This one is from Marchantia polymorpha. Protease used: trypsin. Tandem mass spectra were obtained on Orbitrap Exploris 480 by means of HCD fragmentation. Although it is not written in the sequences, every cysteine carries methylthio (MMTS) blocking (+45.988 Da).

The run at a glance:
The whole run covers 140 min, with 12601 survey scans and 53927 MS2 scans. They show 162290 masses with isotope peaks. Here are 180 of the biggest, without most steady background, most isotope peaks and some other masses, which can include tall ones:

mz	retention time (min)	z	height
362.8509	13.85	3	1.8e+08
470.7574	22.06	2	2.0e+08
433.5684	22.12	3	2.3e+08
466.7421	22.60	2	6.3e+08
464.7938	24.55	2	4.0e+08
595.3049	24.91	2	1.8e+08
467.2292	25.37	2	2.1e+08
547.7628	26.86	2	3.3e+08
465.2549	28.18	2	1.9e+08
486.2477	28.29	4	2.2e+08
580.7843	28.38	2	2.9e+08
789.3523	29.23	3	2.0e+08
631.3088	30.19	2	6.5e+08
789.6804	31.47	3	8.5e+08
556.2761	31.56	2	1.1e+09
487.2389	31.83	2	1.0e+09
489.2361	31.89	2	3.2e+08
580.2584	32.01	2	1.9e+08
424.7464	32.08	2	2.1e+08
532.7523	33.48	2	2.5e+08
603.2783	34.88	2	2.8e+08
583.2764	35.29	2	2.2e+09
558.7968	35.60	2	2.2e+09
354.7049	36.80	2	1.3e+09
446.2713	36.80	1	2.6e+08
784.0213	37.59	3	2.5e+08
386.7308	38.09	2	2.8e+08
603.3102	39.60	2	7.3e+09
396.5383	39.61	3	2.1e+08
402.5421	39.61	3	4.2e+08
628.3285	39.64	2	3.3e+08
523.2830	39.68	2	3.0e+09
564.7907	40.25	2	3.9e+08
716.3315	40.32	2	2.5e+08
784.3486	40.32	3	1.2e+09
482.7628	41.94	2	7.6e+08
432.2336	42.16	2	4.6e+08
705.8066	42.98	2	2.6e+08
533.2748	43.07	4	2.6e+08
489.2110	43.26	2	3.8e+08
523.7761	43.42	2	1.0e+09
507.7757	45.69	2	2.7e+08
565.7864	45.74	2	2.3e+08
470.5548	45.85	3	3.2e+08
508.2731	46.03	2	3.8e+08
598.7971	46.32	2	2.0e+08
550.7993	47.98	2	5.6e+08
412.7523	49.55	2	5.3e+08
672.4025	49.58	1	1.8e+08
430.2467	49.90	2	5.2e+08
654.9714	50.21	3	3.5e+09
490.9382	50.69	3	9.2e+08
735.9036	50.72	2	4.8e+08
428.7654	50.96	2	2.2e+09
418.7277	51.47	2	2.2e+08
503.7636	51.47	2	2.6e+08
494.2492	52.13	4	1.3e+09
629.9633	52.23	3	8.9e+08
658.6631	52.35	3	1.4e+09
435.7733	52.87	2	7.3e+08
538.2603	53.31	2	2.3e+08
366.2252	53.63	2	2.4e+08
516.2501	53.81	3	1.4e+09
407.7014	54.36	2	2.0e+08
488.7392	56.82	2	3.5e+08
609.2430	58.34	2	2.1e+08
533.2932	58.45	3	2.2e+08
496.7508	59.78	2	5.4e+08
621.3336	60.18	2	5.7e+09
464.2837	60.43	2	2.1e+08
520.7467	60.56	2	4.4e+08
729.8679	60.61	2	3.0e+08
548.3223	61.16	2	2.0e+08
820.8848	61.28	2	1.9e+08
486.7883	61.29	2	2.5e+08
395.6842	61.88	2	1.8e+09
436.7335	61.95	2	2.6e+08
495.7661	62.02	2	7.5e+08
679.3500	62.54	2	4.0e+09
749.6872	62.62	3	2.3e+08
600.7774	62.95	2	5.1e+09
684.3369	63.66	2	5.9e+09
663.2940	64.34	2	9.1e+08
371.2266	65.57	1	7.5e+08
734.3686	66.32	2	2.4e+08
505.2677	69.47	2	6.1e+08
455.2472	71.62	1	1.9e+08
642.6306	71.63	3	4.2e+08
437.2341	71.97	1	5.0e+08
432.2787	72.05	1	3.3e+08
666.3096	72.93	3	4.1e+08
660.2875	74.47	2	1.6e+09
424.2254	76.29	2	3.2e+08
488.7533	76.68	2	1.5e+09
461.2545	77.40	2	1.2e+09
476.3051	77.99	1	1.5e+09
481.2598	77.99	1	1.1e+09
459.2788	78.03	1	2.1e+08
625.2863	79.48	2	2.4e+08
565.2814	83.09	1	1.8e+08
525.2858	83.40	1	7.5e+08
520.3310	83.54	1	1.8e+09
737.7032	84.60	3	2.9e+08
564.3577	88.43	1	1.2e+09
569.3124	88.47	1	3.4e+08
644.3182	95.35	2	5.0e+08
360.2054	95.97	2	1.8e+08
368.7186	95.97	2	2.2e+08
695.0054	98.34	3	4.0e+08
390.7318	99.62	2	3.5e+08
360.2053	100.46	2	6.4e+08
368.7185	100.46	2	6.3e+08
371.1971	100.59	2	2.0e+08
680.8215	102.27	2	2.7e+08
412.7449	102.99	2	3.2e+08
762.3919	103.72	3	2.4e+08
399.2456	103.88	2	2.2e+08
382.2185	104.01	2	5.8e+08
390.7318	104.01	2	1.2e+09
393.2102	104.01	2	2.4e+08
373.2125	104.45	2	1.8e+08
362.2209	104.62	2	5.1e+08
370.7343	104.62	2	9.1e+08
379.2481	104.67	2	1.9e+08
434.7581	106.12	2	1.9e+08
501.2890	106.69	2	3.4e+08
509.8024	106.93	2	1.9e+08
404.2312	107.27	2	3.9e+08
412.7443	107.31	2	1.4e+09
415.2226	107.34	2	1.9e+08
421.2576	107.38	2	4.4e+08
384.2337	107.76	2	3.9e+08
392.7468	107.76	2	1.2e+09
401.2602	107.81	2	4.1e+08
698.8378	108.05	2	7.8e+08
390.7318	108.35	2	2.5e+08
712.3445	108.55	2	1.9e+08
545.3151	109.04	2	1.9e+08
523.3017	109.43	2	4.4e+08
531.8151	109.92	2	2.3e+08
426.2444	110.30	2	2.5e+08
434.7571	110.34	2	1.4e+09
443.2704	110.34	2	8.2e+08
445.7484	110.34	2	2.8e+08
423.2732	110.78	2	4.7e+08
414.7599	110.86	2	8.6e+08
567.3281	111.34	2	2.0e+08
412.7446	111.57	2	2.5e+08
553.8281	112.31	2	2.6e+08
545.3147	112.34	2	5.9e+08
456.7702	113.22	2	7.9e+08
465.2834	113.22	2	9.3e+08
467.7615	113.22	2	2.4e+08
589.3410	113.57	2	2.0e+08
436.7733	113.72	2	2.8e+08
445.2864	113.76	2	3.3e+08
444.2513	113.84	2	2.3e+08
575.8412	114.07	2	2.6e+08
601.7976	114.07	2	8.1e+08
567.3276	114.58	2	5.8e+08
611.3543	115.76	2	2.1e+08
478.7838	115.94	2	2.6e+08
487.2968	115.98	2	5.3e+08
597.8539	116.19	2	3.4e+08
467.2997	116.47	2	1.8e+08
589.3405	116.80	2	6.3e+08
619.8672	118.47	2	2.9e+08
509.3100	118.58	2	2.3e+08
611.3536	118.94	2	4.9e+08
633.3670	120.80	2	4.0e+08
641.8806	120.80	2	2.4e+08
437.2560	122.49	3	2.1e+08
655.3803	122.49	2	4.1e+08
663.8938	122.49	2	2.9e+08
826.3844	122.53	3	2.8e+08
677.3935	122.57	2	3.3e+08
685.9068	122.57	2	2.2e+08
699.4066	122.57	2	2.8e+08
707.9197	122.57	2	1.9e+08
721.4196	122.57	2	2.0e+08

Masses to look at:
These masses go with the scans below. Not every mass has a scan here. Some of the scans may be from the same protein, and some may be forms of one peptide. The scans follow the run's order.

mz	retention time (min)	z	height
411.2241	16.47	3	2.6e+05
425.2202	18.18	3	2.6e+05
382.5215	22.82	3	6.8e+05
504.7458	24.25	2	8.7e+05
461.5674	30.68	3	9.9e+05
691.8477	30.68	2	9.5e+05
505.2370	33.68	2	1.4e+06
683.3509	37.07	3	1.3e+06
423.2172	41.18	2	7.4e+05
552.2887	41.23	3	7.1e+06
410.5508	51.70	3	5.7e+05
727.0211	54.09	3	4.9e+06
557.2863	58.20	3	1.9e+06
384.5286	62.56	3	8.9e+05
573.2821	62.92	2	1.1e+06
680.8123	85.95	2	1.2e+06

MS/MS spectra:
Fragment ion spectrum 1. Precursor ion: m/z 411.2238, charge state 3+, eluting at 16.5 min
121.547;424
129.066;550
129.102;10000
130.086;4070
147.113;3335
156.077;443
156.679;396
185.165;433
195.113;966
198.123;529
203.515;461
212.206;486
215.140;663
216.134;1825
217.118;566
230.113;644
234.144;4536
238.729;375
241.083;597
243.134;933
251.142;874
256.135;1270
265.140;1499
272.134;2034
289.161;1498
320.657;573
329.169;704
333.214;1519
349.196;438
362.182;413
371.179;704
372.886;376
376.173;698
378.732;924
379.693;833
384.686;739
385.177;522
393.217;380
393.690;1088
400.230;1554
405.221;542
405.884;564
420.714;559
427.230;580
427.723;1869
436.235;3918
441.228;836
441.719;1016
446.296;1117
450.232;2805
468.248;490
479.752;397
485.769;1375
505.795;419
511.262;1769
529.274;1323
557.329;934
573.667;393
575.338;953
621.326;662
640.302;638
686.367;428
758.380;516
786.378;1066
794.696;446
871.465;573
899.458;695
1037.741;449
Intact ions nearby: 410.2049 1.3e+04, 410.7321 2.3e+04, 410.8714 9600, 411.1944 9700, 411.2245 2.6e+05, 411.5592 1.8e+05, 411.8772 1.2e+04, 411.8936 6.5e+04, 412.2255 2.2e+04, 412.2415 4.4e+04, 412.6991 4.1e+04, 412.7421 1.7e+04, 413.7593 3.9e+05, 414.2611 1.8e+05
ID: RDKEQELVSK (secure, 99%)
Assignments: y1-H2O+ (129.10) | y2+ (234.14) | y1-NH3+ (130.09) | y1+ (147.11) | b7++ (450.23) | b2+ (272.13) | y2-H2O+ (216.13) | b4-H2O+ (511.26) | b3+ (400.23) | y3+ (333.21) | b4++ (265.14) | b4+ (529.27) | b4-H2O++ (256.14) | y4+ (446.30) | b6++ (393.69) | b6+ (786.38) | b7-NH3++ (441.72) | y5+ (575.34) | y5-H2O+ (557.33) | EL internal (243.13) | b7-H2O++ (441.23) | b6-H2O++ (384.69) | b5++ (329.17) | b7+ (899.46) | y4-NH3++ (215.14) | b5-NH3+ (640.30) | a7+ (871.47) | b5-NH3++ (320.66) | y2-NH3+ (217.12) | precursor-H2O+++ (405.22) | b6-NH3++ (385.18) | a6+ (758.38) | y6-NH3+ (686.37)

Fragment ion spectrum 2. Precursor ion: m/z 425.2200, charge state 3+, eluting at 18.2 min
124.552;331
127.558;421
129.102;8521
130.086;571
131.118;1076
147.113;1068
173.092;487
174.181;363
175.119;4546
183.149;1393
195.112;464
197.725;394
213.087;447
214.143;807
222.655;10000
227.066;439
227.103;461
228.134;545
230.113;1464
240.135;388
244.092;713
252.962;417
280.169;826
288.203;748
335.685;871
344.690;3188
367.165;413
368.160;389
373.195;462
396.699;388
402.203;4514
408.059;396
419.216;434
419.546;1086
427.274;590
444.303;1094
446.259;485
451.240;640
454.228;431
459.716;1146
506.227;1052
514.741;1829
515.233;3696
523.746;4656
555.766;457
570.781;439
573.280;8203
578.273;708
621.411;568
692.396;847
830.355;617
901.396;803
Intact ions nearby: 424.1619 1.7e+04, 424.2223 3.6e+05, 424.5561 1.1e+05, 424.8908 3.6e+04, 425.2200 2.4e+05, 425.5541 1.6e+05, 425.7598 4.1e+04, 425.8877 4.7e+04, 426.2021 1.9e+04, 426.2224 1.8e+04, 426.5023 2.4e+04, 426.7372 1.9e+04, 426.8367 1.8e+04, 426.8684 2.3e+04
ID: KVQDDEDLRR (secure, 99%)
Assignments: y3++ (222.66) | y9++ (573.28) | y8++ (523.75) | y1+ (175.12) | y6++ (402.20) | y8-NH3++ (515.23) | y5++ (344.69) | y8-H2O++ (514.74) | y7++ (459.72) | y3+ (444.30) | precursor-NH3+++ (419.55) | y5-H2O++ (335.69) | y4++ (280.17) | y3-NH3++ (214.14) | y7-NH3+ (901.40) | QD internal (244.09) | b7+ (830.36) | y3-NH3+ (427.27) | VQ internal (228.13) | precursor-H2O+++ (419.22) | b4-NH3+ (454.23)

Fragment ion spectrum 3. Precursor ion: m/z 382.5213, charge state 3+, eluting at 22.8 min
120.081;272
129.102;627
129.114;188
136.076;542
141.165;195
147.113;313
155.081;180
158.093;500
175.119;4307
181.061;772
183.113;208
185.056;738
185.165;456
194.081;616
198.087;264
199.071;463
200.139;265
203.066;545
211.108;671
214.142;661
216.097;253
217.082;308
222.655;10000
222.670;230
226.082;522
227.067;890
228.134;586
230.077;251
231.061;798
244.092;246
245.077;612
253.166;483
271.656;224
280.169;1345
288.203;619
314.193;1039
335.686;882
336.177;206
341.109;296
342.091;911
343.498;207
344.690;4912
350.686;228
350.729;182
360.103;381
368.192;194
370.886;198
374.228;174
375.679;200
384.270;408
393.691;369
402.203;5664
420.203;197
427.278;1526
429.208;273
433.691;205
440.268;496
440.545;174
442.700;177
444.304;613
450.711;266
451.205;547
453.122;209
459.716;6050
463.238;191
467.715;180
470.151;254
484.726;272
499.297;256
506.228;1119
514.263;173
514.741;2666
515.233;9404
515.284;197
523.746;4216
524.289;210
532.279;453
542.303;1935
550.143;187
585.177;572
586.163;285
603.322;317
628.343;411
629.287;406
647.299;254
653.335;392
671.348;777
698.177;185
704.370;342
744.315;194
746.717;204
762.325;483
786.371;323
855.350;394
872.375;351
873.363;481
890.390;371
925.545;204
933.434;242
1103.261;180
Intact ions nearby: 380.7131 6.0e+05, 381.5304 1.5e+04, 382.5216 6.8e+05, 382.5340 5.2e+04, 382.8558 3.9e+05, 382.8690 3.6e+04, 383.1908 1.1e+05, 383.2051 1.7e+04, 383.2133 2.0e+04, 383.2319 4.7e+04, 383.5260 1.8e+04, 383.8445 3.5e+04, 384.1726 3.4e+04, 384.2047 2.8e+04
Relative to scan 2, the neutral mass is about 128.10 Da lighter. Shared peaks include that scan's y1+, y3+, y3++, y4++, y5++, y6++, y7++ and y8++.
ID: VQDDEDLRR (secure, 99%)
Assignments: y3++ (222.66) | y8-NH3++ (515.23) | y7++ (459.72) | y6++ (402.20) | y5++ (344.69) | y1+ (175.12) | y8++ (523.75) | y8-H2O++ (514.74) | y4-NH3+ (542.30) | y3-NH3+ (427.28) | y4++ (280.17) | y2-NH3+ (314.19) | DDE-H2O internal (342.09) | DE-H2O internal (227.07) | y5-H2O++ (335.69) | DD internal (231.06) | y5-NH3+ (671.35) | b2-NH3+ (211.11) | y3-NH3++ (214.14) | y3+ (444.30) | DE internal (245.08) | b2+ (228.13) | y7-NH3++ (451.21) | DD-CO internal (203.07) | y1-NH3+ (158.09) | DDE internal (360.10) | y6-NH3++ (393.69) | y6-NH3+ (786.37) | DE-CO internal (217.08) | y7-H2O++ (450.71) | a2+ (200.14) | QD-CO internal (216.10) | QD internal (244.09) | y4-NH3++ (271.66) | y5-NH3++ (336.18) | imm(R) (129.11) | EDLR internal (514.26)

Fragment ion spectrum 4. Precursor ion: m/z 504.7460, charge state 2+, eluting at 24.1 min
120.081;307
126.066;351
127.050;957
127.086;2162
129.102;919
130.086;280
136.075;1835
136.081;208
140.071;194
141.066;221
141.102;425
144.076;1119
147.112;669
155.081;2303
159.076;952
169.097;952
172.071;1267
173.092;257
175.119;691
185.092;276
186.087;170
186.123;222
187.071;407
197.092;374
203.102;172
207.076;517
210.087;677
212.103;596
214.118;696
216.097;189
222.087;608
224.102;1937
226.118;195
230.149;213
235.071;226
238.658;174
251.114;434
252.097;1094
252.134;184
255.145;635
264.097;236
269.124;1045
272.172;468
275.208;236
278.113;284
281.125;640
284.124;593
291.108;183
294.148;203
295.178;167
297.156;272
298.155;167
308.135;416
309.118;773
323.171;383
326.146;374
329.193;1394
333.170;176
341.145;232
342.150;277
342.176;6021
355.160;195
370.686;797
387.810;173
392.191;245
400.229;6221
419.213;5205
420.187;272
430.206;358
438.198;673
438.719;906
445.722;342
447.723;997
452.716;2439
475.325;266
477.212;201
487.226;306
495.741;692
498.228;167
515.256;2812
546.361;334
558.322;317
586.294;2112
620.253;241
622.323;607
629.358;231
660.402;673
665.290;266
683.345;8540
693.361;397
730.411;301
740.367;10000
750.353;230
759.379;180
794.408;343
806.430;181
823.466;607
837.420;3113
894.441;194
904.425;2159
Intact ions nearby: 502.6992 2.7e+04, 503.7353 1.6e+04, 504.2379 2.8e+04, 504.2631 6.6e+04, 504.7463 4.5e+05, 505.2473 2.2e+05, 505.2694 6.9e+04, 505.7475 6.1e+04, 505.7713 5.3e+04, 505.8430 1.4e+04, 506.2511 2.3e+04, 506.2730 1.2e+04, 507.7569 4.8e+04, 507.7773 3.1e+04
ID: NGPGPADAGPR (secure, 99%)
Assignments: y8+ (740.37) | y7+ (683.35) | y4+ (400.23) | y7++ (342.18) | y9++ (419.21) | y9+ (837.42) | y5+ (515.26) | GP internal (155.08) | GP-CO internal (127.09) | y6+ (586.29) | y3+ (329.19) | b2+ (172.07) | a2+ (144.08) | b3-NH3+ (252.10) | b3+ (269.12) | y10++ (447.72) | AD-CO internal (159.08) | PA internal (169.10) | y10-H2O++ (438.72) | y8++ (370.69) | b4-NH3+ (309.12) | precursor-H2O++ (495.74) | y1+ (175.12) | PGPAD internal (438.20) | y2-NH3+ (255.15) | GPG internal (212.10) | PAD internal (284.12) | y2+ (272.17) | b3-H2O+ (251.11) | PA-CO internal (141.10) | b4-H2O+ (308.14) | AD internal (187.07) | PGPA internal (323.17) | b4+ (326.15) | GPAD internal (341.15) | b6-NH3+ (477.21) | PADA internal (355.16) | GPA internal (226.12) | y10+ (894.44) | PGP internal (252.13) | y7-H2O++ (333.17) | y5-NH3+ (498.23)

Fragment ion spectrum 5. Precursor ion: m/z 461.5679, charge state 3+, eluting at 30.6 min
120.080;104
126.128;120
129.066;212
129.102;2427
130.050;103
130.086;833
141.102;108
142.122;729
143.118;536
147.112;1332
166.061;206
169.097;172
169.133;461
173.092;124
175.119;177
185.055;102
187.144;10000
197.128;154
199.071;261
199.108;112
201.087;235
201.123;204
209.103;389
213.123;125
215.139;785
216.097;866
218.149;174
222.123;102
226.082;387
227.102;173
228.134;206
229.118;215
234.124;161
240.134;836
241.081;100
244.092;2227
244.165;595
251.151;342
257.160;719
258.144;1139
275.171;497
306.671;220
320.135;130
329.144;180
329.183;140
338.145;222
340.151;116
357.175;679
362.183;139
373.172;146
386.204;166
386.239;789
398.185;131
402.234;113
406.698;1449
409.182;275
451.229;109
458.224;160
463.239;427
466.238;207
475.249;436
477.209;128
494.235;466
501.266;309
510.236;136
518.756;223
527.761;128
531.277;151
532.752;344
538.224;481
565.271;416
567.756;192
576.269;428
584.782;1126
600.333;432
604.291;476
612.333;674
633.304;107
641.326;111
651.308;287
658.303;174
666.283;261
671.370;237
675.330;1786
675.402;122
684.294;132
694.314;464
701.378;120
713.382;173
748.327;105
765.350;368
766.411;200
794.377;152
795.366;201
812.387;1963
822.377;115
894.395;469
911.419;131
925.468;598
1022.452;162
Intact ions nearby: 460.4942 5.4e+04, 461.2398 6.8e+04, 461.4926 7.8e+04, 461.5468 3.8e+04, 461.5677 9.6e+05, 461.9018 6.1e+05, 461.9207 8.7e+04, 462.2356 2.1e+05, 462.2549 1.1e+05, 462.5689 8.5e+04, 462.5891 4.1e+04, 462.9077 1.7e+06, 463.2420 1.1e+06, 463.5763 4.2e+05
ID: TINEIHAEAEQK (secure, 99%)
Assignments: a2+ (187.14) | y1-H2O+ (129.10) | NE internal (244.09) | y7+ (812.39) | y6+ (675.33) | y7++ (406.70) | y1+ (147.11) | y2-NH3+ (258.14) | y10++ (584.78) | NE-CO internal (216.10) | y1-NH3+ (130.09) | b2+ (215.14) | y2-H2O+ (257.16) | INE internal (357.18) | y8+ (925.47) | y2+ (275.17) | y5+ (604.29) | NEIH internal (494.24) | y4+ (475.25) | y10-NH3++ (576.27) | y8++ (463.24) | HA internal (209.10) | NE-H2O internal (226.08) | IH internal (251.15) | HAEA internal (409.18) | AE internal (201.09) | y9-H2O++ (518.76) | HAE internal (338.15) | IN internal (228.13) | y7-NH3+ (795.37) | AEQ internal (329.14) | y6-NH3+ (658.30) | y3-H2O+ (386.20) | b4+ (458.22) | b2-H2O+ (197.13) | y7-H2O+ (794.38) | b3+ (329.18) | y7-NH3++ (398.19) | HAE-H2O internal (320.14) | y9++ (527.76) | AE-CO internal (173.09) | y11++ (641.33) | EIHA internal (451.23)
Likely also present: KVSADVATPEPAAK, 3+, precursor 461.92. Ions: y2+ (218.15) | b4+ (386.24) | b5+ (501.27) | b6+ (600.33) | y6+ (612.33) | b7+ (671.37) | y7+ (713.38)

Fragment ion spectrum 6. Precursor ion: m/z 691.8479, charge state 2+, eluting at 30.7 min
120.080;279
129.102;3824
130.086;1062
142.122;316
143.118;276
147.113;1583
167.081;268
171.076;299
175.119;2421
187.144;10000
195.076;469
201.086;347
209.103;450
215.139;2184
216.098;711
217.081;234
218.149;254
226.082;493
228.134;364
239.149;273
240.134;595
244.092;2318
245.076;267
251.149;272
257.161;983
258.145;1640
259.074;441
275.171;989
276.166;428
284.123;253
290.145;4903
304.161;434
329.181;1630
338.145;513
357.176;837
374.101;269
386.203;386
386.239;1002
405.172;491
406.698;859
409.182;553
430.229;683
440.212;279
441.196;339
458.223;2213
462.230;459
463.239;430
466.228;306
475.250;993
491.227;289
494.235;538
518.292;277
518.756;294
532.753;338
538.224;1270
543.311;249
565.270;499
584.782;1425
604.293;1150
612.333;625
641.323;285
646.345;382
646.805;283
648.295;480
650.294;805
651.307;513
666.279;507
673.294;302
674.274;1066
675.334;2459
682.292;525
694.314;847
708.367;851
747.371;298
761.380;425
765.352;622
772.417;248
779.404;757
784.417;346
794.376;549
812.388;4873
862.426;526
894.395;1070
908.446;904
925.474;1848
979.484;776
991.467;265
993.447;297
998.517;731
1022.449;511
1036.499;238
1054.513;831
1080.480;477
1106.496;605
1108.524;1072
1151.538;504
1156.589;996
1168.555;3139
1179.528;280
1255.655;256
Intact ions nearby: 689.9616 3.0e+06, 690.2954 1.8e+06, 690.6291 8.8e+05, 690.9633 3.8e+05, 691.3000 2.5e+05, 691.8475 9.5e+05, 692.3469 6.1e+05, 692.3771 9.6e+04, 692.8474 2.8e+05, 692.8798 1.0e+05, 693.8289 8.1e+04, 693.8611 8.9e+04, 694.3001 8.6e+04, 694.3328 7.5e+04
The same neutral mass as scan 5, at another charge and at about the same time. Shared peaks include that scan's y5+, y6+, y7+, y7++, y8+, y8++, y10++ and y11++.
ID: TINEIHAEAEQK (secure, 99%)
Assignments: a2+ (187.14) | y7+ (812.39) | y1-H2O+ (129.10) | y10+ (1168.56) | y6+ (675.33) | NE internal (244.09) | b4+ (458.22) | b2+ (215.14) | y8+ (925.47) | y2-NH3+ (258.15) | b3+ (329.18) | y1+ (147.11) | y10++ (584.78) | y5+ (604.29) | b10+ (1108.52) | y1-NH3+ (130.09) | y4+ (475.25) | y2+ (275.17) | y2-H2O+ (257.16) | b8+ (908.45) | y7++ (406.70) | b6+ (708.37) | INE internal (357.18) | y9+ (1054.51) | b9+ (979.48) | b7+ (779.40) | NE-CO internal (216.10) | a4+ (430.23) | HAEA internal (409.18) | y7-H2O+ (794.38) | NEIH internal (494.24) | HAE internal (338.15) | y10-NH3+ (1151.54) | NE-H2O internal (226.08) | HA internal (209.10) | y8++ (463.24) | y3-H2O+ (386.20) | IN internal (228.13) | AE internal (201.09) | b4-NH3+ (441.20) | y9-H2O++ (518.76) | y11++ (641.32) | b4-H2O+ (440.21) | IH internal (251.15) | y9-H2O+ (1036.50)
Likely also present: KVSADVATPEPAAK, 2+, precursor 692.38. Ions: y2+ (218.15) | b4+ (386.24) | y6+ (612.33) | b8+ (772.42) | y8+ (784.42) | b10+ (998.52) | y12+ (1156.59) | y13+ (1255.66)

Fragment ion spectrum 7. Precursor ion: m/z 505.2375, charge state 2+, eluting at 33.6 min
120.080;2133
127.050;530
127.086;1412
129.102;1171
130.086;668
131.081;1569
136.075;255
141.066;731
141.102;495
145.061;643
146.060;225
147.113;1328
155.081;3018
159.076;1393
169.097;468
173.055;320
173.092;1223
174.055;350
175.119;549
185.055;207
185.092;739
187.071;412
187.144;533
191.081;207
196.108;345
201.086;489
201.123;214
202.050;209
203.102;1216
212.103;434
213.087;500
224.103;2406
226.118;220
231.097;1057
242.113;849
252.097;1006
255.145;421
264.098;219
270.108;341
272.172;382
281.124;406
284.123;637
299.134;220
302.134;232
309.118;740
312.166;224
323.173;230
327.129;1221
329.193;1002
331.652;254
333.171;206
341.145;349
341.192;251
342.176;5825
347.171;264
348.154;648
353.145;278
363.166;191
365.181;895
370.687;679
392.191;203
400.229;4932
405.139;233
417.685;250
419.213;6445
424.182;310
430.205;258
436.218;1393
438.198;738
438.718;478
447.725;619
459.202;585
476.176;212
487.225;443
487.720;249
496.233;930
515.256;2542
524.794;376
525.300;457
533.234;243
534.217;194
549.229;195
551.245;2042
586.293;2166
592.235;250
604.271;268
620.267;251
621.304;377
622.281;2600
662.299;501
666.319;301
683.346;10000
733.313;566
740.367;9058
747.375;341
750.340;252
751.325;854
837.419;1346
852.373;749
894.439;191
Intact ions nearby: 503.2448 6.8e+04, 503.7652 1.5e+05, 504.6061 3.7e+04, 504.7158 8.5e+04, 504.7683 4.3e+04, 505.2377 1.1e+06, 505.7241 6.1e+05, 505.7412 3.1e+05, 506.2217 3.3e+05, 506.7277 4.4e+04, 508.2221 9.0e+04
Against scan 4, the neutral mass is about 0.98 Da heavier. The peaks in common include scan 4's y7+, y7++, y8+, y8++, y9+, y9++, y10+ and y10++. Shifted by that mass: scan 4's b2+ to 173.06, b3+ to 270.11, b4+ to 327.13.
ID: N[Deamidated]GPGPADAGPR (secure, 99%)
Assignments: y7+ (683.35) | y8+ (740.37) | y9++ (419.21) | y7++ (342.18) | y4+ (400.23) | GP internal (155.08) | y5+ (515.26) | y6+ (586.29) | GP-CO internal (127.09) | AD-CO internal (159.08) | y9+ (837.42) | b4+ (327.13) | b3-H2O+ (252.10) | y3+ (329.19) | precursor-H2O++ (496.23) | a3+ (242.11) | b4-H2O+ (309.12) | PGPAD internal (438.20) | y8++ (370.69) | a2+ (145.06) | PAD internal (284.12) | y10++ (447.73) | y1+ (175.12) | PA-CO internal (141.10) | y10-H2O++ (438.72) | PA internal (169.10) | GPG internal (212.10) | y2-NH3+ (255.15) | AD internal (187.07) | y2+ (272.17) | GPAD internal (341.15) | b3+ (270.11) | b2+ (173.06) | b5+ (424.18) | y7-NH3+ (666.32) | b7-H2O+ (592.24) | PGPA internal (323.17) | y3-NH3+ (312.17) | GPA internal (226.12) | a4+ (299.13) | y7-H2O++ (333.17) | y10+ (894.44)

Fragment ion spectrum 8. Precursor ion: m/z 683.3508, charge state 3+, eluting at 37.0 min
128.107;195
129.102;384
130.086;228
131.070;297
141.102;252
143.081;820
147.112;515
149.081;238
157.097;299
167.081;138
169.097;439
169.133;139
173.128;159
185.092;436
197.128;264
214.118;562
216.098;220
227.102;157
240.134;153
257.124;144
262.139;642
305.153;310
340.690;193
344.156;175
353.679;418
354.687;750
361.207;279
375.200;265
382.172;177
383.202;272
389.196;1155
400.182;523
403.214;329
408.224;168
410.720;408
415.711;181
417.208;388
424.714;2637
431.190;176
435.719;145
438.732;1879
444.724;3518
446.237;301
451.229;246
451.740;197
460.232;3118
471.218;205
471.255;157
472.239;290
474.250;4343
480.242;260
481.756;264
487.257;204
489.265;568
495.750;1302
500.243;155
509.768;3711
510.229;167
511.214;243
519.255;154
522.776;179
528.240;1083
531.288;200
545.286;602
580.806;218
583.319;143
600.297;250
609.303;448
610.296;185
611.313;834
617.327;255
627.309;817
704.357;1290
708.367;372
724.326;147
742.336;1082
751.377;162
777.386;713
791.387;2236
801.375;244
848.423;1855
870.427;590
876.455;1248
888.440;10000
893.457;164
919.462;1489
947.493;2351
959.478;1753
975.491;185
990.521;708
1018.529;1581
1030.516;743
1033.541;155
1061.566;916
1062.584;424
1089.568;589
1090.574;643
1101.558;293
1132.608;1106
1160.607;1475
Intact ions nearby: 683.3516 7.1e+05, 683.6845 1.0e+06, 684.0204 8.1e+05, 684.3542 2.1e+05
ID: VPEREPPAAAAAPSSQQVDK (secure, 99%)
Assignments: y8+ (888.44) | b9++ (474.25) | b10++ (509.77) | y8++ (444.72) | b9+ (947.49) | y7+ (791.39) | b8++ (438.73) | y9+ (959.48) | b10+ (1018.53) | b12+ (1160.61) | y6+ (704.36) | b8+ (876.46) | a12+ (1132.61) | PSSQQ internal (528.24) | a11+ (1061.57) | b5+ (611.31) | AA internal (143.08) | PSSQQV internal (627.31) | b6++ (354.69) | y10+ (1030.52) | b11+ 13C (1090.57) | y2+ (262.14) | b11++ (545.29) | y8-H2O+ (870.43) | b11+ (1089.57) | y4+ (489.27) | AAA internal (214.12) | PSSQ internal (400.18) | y1+ (147.11) | PA internal (169.10) | PS internal (185.09) | y1-H2O+ (129.10) | b6+ (708.37) | b7++ (403.21) | PS-CO internal (157.10) | y11+ (1101.56) | y4-NH3+ (472.24) | y3+ (361.21) | PER internal (383.20) | b2+ (197.13) | y9++ (480.24) | y5+ (617.33) | PA-CO internal (141.10) | y5-NH3+ (600.30) | y1-NH3+ (130.09) | SQ internal (216.10) | b12++ (580.81) | QQVD internal (471.22) | SSQQ internal (431.19) | SQQ internal (344.16) | PPAAA internal (408.22) | PE internal (227.10) | y4-H2O+ (471.26) | PAA internal (240.13) | y8-H2O++ (435.72) | QQ internal (257.12) | a5+ (583.32) | a2+ (169.13) | PS-H2O internal (167.08)

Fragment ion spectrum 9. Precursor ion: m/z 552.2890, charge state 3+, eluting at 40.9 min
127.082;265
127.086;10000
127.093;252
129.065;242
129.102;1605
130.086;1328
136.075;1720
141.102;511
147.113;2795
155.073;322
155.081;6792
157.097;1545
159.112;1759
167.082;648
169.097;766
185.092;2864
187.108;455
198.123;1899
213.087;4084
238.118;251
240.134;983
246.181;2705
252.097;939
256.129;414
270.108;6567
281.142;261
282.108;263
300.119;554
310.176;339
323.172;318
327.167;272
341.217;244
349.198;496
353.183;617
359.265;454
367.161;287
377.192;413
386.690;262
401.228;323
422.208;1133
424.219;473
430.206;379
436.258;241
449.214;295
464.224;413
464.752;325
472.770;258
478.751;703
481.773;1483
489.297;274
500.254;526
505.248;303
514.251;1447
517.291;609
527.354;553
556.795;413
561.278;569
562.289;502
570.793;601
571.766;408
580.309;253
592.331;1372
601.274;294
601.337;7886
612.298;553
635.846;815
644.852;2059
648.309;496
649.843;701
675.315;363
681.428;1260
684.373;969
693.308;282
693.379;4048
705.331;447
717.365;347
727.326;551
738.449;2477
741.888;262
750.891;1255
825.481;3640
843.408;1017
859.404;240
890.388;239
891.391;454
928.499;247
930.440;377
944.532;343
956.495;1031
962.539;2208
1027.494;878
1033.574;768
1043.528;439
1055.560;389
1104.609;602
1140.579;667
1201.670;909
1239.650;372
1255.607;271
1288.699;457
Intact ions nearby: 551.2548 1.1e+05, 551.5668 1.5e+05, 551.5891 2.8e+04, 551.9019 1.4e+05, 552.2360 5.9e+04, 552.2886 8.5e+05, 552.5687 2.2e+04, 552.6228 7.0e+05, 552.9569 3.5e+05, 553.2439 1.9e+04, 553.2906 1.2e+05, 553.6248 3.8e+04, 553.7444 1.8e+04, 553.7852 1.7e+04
ID: GPDPSPAAHSGPGPAIVK (secure, 99%)
Assignments: a2+ (127.09) | y13++ (601.34) | b2+ (155.08) | b3+ (270.11) | PD internal (213.09) | y15++ (693.38) | y9+ (825.48) | PS internal (185.09) | y1+ (147.11) | y2+ (246.18) | y8+ (738.45) | y10+ (962.54) | y14++ (644.85) | y1-H2O+ (129.10) | PS-CO internal (157.10) | y10++ (481.77) | y13-H2O++ (592.33) | y1-NH3+ (130.09) | y7+ (681.43) | y16++ (750.89) | PAA internal (240.13) | y15-H2O++ (684.37) | b3-H2O+ (252.10) | y13+ (1201.67) | y14-H2O++ (635.85) | y11+ (1033.57) | PA internal (169.10) | PS-H2O internal (167.08) | PSPA internal (353.18) | y11++ (517.29) | y12+ (1104.61) | PSPAAH internal (561.28) | DPS internal (300.12) | y5+ (527.35) | PA-CO internal (141.10) | PSPAA internal (424.22) | y14+ (1288.70) | y3+ (359.27) | SPA internal (256.13) | PAAHS internal (464.22) | PAAH internal (377.19) | b8-H2O+ (675.32) | y10-H2O+ (944.53) | PGPA internal (323.17) | b4+ (367.16) | SPAA internal (327.17) | DPS-H2O internal (282.11) | y16-H2O++ (741.89) | y10-H2O++ (472.77) | SPA-H2O internal (238.12) | y7++ (341.22)

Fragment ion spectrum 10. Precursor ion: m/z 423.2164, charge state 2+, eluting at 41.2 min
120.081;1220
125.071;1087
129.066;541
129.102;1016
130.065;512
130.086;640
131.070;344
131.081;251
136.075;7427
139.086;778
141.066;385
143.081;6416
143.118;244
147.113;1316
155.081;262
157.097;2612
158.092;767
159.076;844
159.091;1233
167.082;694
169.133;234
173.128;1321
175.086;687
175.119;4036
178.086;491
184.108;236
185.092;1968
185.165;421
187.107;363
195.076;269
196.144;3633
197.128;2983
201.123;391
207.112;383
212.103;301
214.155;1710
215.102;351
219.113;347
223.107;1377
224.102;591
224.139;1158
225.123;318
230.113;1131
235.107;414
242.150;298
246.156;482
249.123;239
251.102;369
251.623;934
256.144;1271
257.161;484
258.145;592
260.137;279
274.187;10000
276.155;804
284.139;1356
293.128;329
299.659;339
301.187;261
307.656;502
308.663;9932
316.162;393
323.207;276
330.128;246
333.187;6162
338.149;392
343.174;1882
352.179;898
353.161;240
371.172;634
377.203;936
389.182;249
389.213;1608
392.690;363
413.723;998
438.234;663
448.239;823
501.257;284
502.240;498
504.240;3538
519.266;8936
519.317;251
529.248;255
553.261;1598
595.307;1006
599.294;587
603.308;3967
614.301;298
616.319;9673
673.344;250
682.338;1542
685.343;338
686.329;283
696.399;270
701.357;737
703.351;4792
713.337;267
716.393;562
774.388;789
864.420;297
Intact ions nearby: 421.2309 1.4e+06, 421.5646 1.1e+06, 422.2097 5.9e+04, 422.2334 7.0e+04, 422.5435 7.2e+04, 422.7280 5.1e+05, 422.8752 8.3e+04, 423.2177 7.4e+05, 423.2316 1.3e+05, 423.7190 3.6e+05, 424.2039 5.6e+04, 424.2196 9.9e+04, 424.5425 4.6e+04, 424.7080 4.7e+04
ID: AASPWSAR (secure, 99%)
Assignments: y5++ (308.66) | y5+ (616.32) | y4+ (519.27) | b2+ (143.08) | y3+ (333.19) | y6+ (703.35) | y1+ (175.12) | SP-CO internal (157.10) | SP internal (185.09) | y6-H2O++ (343.17) | PW internal (284.14) | PW-CO internal (256.14) | imm(W) (159.09) | b3+ (230.11) | b2-H2O+ (125.07) | y4-NH3++ (251.62) | y6++ (352.18) | AS internal (159.08) | y7+ (774.39) | y1-NH3+ (158.09) | SP-H2O internal (167.08) | SPW internal (371.17) | y5-NH3+ (599.29) | y4-NH3+ (502.24) | y2+ (246.16) | y3-NH3+ (316.16) | AS-H2O internal (141.07) | y5-H2O++ (299.66) | y6-H2O+ (685.34) | b3-H2O+ (212.10) | y4-H2O+ (501.26) | y6-NH3+ (686.33) | y4++ (260.14) | AS-CO internal (131.08) | SPW-H2O internal (353.16)

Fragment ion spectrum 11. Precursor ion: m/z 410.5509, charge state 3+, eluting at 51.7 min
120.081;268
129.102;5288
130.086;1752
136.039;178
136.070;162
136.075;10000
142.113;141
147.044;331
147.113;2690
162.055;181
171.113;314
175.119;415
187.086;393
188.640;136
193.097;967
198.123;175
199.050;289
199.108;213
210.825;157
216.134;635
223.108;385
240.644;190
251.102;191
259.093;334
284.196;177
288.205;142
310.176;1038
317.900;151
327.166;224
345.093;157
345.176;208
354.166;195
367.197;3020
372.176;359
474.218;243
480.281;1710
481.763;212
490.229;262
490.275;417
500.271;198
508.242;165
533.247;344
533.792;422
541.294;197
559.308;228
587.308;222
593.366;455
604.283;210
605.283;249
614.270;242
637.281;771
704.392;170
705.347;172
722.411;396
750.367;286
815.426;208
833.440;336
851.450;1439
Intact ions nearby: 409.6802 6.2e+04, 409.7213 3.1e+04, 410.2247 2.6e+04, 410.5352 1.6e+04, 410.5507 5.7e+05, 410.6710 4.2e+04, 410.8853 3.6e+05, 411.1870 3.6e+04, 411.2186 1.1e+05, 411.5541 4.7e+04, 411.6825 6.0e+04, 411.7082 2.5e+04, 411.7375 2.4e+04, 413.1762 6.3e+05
ID: YSKEELLGYK (secure, 99%)
Assignments: imm(Y) (136.08) | y1-H2O+ (129.10) | y3+ (367.20) | y1+ (147.11) | y1-NH3+ (130.09) | y4+ (480.28) | y7+ (851.45) | y2+ (310.18) | b5+ (637.28) | SK internal (216.13) | y5+ (593.37) | y9++ (533.79) | y8++ (490.28) | y6+ (722.41) | a2+ (223.11) | EEL internal (372.18) | y7-H2O+ (833.44) | EE internal (259.09) | LG internal (171.11) | b6+ (750.37) | b4-H2O+ (490.23) | SKEE internal (474.22) | SKE-H2O internal (327.17) | y8-NH3++ (481.76) | SKE internal (345.18) | KEEL internal (500.27) | EEL-H2O internal (354.17) | b2+ (251.10) | y4++ (240.64) | LLG internal (284.20) | SK-H2O internal (198.12) | y6-H2O+ (704.39) | b4+ (508.24)

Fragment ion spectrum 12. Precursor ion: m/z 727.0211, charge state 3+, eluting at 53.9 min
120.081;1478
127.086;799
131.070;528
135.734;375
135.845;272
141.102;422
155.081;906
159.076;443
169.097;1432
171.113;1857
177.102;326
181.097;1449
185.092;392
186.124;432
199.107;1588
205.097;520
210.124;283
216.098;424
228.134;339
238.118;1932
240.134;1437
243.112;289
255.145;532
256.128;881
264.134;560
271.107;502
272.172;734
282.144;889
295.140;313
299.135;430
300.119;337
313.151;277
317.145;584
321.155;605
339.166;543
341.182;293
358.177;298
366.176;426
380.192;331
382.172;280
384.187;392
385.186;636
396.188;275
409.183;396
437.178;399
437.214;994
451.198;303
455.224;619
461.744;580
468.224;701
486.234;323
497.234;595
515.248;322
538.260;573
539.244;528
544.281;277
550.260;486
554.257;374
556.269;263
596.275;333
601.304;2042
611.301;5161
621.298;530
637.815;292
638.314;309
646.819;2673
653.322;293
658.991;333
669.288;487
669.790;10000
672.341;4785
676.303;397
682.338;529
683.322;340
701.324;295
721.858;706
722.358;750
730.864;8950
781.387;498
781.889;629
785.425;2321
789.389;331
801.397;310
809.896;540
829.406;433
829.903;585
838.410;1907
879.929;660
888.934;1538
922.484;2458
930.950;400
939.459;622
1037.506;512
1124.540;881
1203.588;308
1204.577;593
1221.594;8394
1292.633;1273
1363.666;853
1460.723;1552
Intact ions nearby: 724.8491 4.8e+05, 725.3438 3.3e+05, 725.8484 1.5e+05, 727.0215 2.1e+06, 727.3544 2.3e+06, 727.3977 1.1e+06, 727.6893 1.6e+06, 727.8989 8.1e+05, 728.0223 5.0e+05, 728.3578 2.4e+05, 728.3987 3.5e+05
ID: FGPTTGGTPAAPSDHLAGSNAPR (secure, 99%)
Assignments: y15++ (730.86) | y12+ (1221.59) | y12++ (611.30) | y7+ (672.34) | y13++ (646.82) | y9+ (922.48) | y8+ (785.43) | y6+ (601.30) | GPT-H2O internal (238.12) | y18++ (838.41) | PT-CO internal (171.11) | PT internal (199.11) | y15+ (1460.72) | y19++ (888.93) | imm(F) (120.08) | PT-H2O internal (181.10) | PAA internal (240.13) | PA internal (169.10) | y13+ (1292.63) | DHLA internal (437.21) | GP internal (155.08) | GPT internal (256.13) | y11+ (1124.54) | y14+ (1363.67) | GP-CO internal (127.09) | y15-NH3++ (722.36) | y2+ (272.17) | y15-H2O++ (721.86) | y19-H2O++ (879.93) | b4-H2O+ (385.19) | y16++ 13C (781.89) | y20++ (939.46) | y12-NH3+ (1204.58) | y18-NH3++ (829.90) | TTGG internal (317.15) | y9++ (461.74) | y5-NH3++ (264.13) | y17++ (809.90) | y2-NH3+ (255.15) | PSDHLA internal (621.30) | y14++ (682.34) | PAAPSD internal (539.24) | b2+ (205.10) | y10+ (1037.51) | y16++ (781.39) | PSDHL internal (550.26) | TG internal (159.08) | y18-H2O++ (829.41) | DHL internal (366.18) | TGG internal (216.10) | PA-CO internal (141.10) | y20-NH3++ (930.95) | PSDH internal (437.18) | PS internal (185.09) | y11-NH3++ (554.26) | PSD internal (300.12) | y21+++ (658.99) | a2+ (177.10) | b5-H2O+ (486.23) | PTTGGT internal (515.25) | y13-H2O++ 13C (638.31) | y12-H2O+ (1203.59) | b8-H2O+ (701.32) | TPAA internal (341.18) | y13-H2O++ (637.82) | GGTP internal (313.15) | y5+ (544.28)

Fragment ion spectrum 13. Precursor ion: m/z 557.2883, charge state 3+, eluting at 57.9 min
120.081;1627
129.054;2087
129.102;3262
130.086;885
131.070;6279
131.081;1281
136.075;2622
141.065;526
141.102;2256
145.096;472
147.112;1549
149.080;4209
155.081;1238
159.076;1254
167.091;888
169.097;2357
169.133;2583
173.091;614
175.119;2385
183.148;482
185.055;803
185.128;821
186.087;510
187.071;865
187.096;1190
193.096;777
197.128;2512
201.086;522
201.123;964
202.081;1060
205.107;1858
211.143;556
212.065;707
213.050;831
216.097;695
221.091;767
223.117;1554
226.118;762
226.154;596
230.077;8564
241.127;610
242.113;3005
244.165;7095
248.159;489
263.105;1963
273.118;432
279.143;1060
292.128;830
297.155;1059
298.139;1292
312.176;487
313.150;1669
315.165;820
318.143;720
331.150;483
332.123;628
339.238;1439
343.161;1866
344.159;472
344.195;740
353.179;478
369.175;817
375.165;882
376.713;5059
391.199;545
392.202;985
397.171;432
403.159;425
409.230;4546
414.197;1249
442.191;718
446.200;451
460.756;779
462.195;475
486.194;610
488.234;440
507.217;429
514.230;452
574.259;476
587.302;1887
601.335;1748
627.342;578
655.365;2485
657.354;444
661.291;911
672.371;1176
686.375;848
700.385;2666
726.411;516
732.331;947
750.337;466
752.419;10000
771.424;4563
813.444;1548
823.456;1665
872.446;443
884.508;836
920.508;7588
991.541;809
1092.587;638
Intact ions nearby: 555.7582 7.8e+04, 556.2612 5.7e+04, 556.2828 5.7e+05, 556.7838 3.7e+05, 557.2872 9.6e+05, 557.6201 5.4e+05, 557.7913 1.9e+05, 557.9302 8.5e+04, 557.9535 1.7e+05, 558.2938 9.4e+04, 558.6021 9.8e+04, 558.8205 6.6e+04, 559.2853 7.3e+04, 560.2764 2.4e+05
ID: ASQGYATAPAPVFPHR (probable, 90%)
Assignments: y6+ (752.42) | y8+ (920.51) | y6++ (376.71) | y3+ (409.23) | imm(Y) (136.08) | y5+ (655.37) | y1+ (175.12) | y7+ (823.46) | imm(F) (120.08) | a2+ (131.08) | b2+ (159.08) | y3-NH3+ (392.20) | b8-H2O+ (732.33) | b7-H2O+ (661.29) | GYA internal (292.13) | y9+ (991.54) | y8++ (460.76) | PVF internal (344.20) | y10+ (1092.59) | b2-H2O+ (141.07) | y2+ (312.18) | b4+ (344.16) | b8+ (750.34) | SQG internal (273.12) | b5+ (507.22)

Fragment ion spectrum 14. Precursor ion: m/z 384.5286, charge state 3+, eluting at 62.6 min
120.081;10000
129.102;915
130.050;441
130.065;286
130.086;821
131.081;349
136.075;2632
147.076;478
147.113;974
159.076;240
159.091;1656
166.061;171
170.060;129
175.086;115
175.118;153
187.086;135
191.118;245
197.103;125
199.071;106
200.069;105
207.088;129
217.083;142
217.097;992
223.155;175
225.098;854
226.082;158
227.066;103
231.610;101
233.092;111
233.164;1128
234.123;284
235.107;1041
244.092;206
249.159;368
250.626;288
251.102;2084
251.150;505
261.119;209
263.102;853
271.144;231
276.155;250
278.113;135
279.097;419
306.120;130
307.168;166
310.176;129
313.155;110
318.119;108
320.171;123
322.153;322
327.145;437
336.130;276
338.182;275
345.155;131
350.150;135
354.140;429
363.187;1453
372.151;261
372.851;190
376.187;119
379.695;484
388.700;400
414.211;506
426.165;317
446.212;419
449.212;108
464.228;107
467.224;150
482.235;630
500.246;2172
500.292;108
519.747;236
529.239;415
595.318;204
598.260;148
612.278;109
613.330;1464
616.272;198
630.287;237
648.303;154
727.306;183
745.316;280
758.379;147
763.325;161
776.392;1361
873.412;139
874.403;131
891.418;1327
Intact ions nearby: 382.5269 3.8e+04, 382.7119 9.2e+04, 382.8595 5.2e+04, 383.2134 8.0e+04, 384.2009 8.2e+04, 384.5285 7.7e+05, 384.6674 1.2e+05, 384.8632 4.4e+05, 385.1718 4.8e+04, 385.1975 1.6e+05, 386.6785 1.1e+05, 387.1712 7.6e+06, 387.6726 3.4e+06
ID: LFDYLHSEK (secure, 99%)
Assignments: imm(F) (120.08) | imm(Y) (136.08) | y4+ (500.25) | DY-CO internal (251.10) | y5+ (613.33) | y3+ (363.19) | y6+ (776.39) | y7+ (891.42) | a2+ (233.16) | FD-CO internal (235.11) | y1+ (147.11) | y1-H2O+ (129.10) | HS internal (225.10) | FD internal (263.10) | y1-NH3+ (130.09) | y4-H2O+ (482.24) | YLH internal (414.21) | LH internal (251.15) | y6-H2O++ (379.70) | HSE internal (354.14) | DY internal (279.10) | y7++ (446.21) | DYLH internal (529.24) | y6++ (388.70) | FDY internal (426.17) | y4++ (250.63) | HSE-H2O internal (336.13) | LHS internal (338.18) | y2+ (276.16) | y8++ (519.75) | y5-H2O+ (595.32) | LH-CO internal (223.16) | y5++ (307.17) | LHSE internal (467.22) | y6-H2O+ (758.38) | SE internal (217.08) | y7-H2O+ (873.41) | HS-H2O internal (207.09) | HS-CO internal (197.10) | LHS-H2O internal (320.17) | b3+ (376.19) | SE-H2O internal (199.07)

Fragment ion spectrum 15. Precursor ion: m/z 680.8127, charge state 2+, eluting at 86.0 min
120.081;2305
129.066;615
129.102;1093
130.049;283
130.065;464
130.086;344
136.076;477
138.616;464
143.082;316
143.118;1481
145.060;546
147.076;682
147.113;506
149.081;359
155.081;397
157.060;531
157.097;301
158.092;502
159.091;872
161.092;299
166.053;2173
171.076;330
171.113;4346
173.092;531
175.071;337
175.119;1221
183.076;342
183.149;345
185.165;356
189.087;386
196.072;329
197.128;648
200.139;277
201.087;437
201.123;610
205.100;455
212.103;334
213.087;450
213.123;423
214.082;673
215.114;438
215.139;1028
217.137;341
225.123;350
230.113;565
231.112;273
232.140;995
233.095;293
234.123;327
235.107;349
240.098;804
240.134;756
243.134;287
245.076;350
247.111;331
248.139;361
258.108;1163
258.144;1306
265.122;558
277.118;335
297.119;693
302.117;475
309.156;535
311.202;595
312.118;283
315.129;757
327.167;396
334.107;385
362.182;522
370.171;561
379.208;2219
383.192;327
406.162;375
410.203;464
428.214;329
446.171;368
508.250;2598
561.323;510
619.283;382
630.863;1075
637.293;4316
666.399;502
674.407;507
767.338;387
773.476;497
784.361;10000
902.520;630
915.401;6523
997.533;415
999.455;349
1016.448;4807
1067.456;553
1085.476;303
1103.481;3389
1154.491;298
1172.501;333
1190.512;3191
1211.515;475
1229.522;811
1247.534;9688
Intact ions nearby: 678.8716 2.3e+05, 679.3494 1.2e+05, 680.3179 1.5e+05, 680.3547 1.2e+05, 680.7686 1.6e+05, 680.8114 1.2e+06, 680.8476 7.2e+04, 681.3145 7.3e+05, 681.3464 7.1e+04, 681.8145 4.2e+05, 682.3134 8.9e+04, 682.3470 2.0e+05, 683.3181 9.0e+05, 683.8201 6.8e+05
ID: IGSSTMFEEFGR (secure, 99%)
Assignments: y6+ (784.36) | y11+ (1247.53) | y7+ (915.40) | y8+ (1016.45) | b2+ (171.11) | y5+ (637.29) | y9+ (1103.48) | y10+ (1190.51) | y4+ (508.25) | imm(F) (120.08) | y3+ (379.21) | a2+ (143.12) | b3+ (258.14) | y1+ (175.12) | y2+ (232.14) | y11-H2O+ (1229.52) | b3-H2O+ (240.13) | SS-CO internal (147.08) | GS internal (145.06) | SS-H2O internal (157.06) | y3-NH3+ (362.18) | y1-NH3+ (158.09) | TM-CO internal (205.10) | y2-NH3+ (215.11) | b4-H2O+ (327.17) | y6-NH3+ (767.34) | ST internal (189.09) | y5-H2O+ (619.28) | FEE internal (406.16) | SS internal (175.07) | FE internal (277.12) | y10-H2O+ (1172.50) | ST-H2O internal (171.08) | b5-H2O+ (428.21) | y9-H2O+ (1085.48) | ST-CO internal (161.09) | TM internal (233.10)
Likely also present: EAEQEVLSDLVK, 2+, precursor 680.35. Ions: y1+ (147.11) | b2+ (201.09) | y5+ (561.32) | y6+ (674.41) | y7+ (773.48) | y8+ (902.52)

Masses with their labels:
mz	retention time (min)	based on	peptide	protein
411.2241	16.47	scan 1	RDKEQELVSK	MI domain-containing protein (A0A176VG49)
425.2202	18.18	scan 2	KVQDDEDLRR	MI domain-containing protein (A0A176VG49)
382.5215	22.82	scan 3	VQDDEDLRR	MI domain-containing protein (A0A176VG49)
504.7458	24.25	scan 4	NGPGPADAGPR	MI domain-containing protein (A0A176VG49)
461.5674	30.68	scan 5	TINEIHAEAEQK	MI domain-containing protein (A0A176VG49)
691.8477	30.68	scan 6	TINEIHAEAEQK	MI domain-containing protein (A0A176VG49)
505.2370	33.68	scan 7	N[Deamidated]GPGPADAGPR	MI domain-containing protein (A0A176VG49)
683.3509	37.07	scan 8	VPEREPPAAAAAPSSQQVDK	MI domain-containing protein (A0A176VG49)
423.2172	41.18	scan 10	AASPWSAR	MI domain-containing protein (A0A176VG49)
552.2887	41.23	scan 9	GPDPSPAAHSGPGPAIVK	MI domain-containing protein (A0A176VG49)
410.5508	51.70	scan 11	YSKEELLGYK	MI domain-containing protein (A0A176VG49)
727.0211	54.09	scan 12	FGPTTGGTPAAPSDHLAGSNAPR	MI domain-containing protein (A0A176VG49)
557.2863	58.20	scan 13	ASQGYATAPAPVFPHR	MI domain-containing protein (A0A176VG49)
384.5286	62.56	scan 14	LFDYLHSEK	MI domain-containing protein (A0A176VG49)
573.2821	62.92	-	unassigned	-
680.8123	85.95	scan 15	IGSSTMFEEFGR	MI domain-containing protein (A0A176VG49)

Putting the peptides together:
- Scans 1, 2, 3, 4, 5, 6, 7, 8, 9, 10, 11, 12, 13, 14 and 15: 13 peptides of MI domain-containing protein (AXG93_960s1220, A0A176VG49). These scans cover residues 49-87, 104-113, 131-142, 210-235, 483-494, 634-644, 658-677, 726-744 and 800-809 of its 890 residues.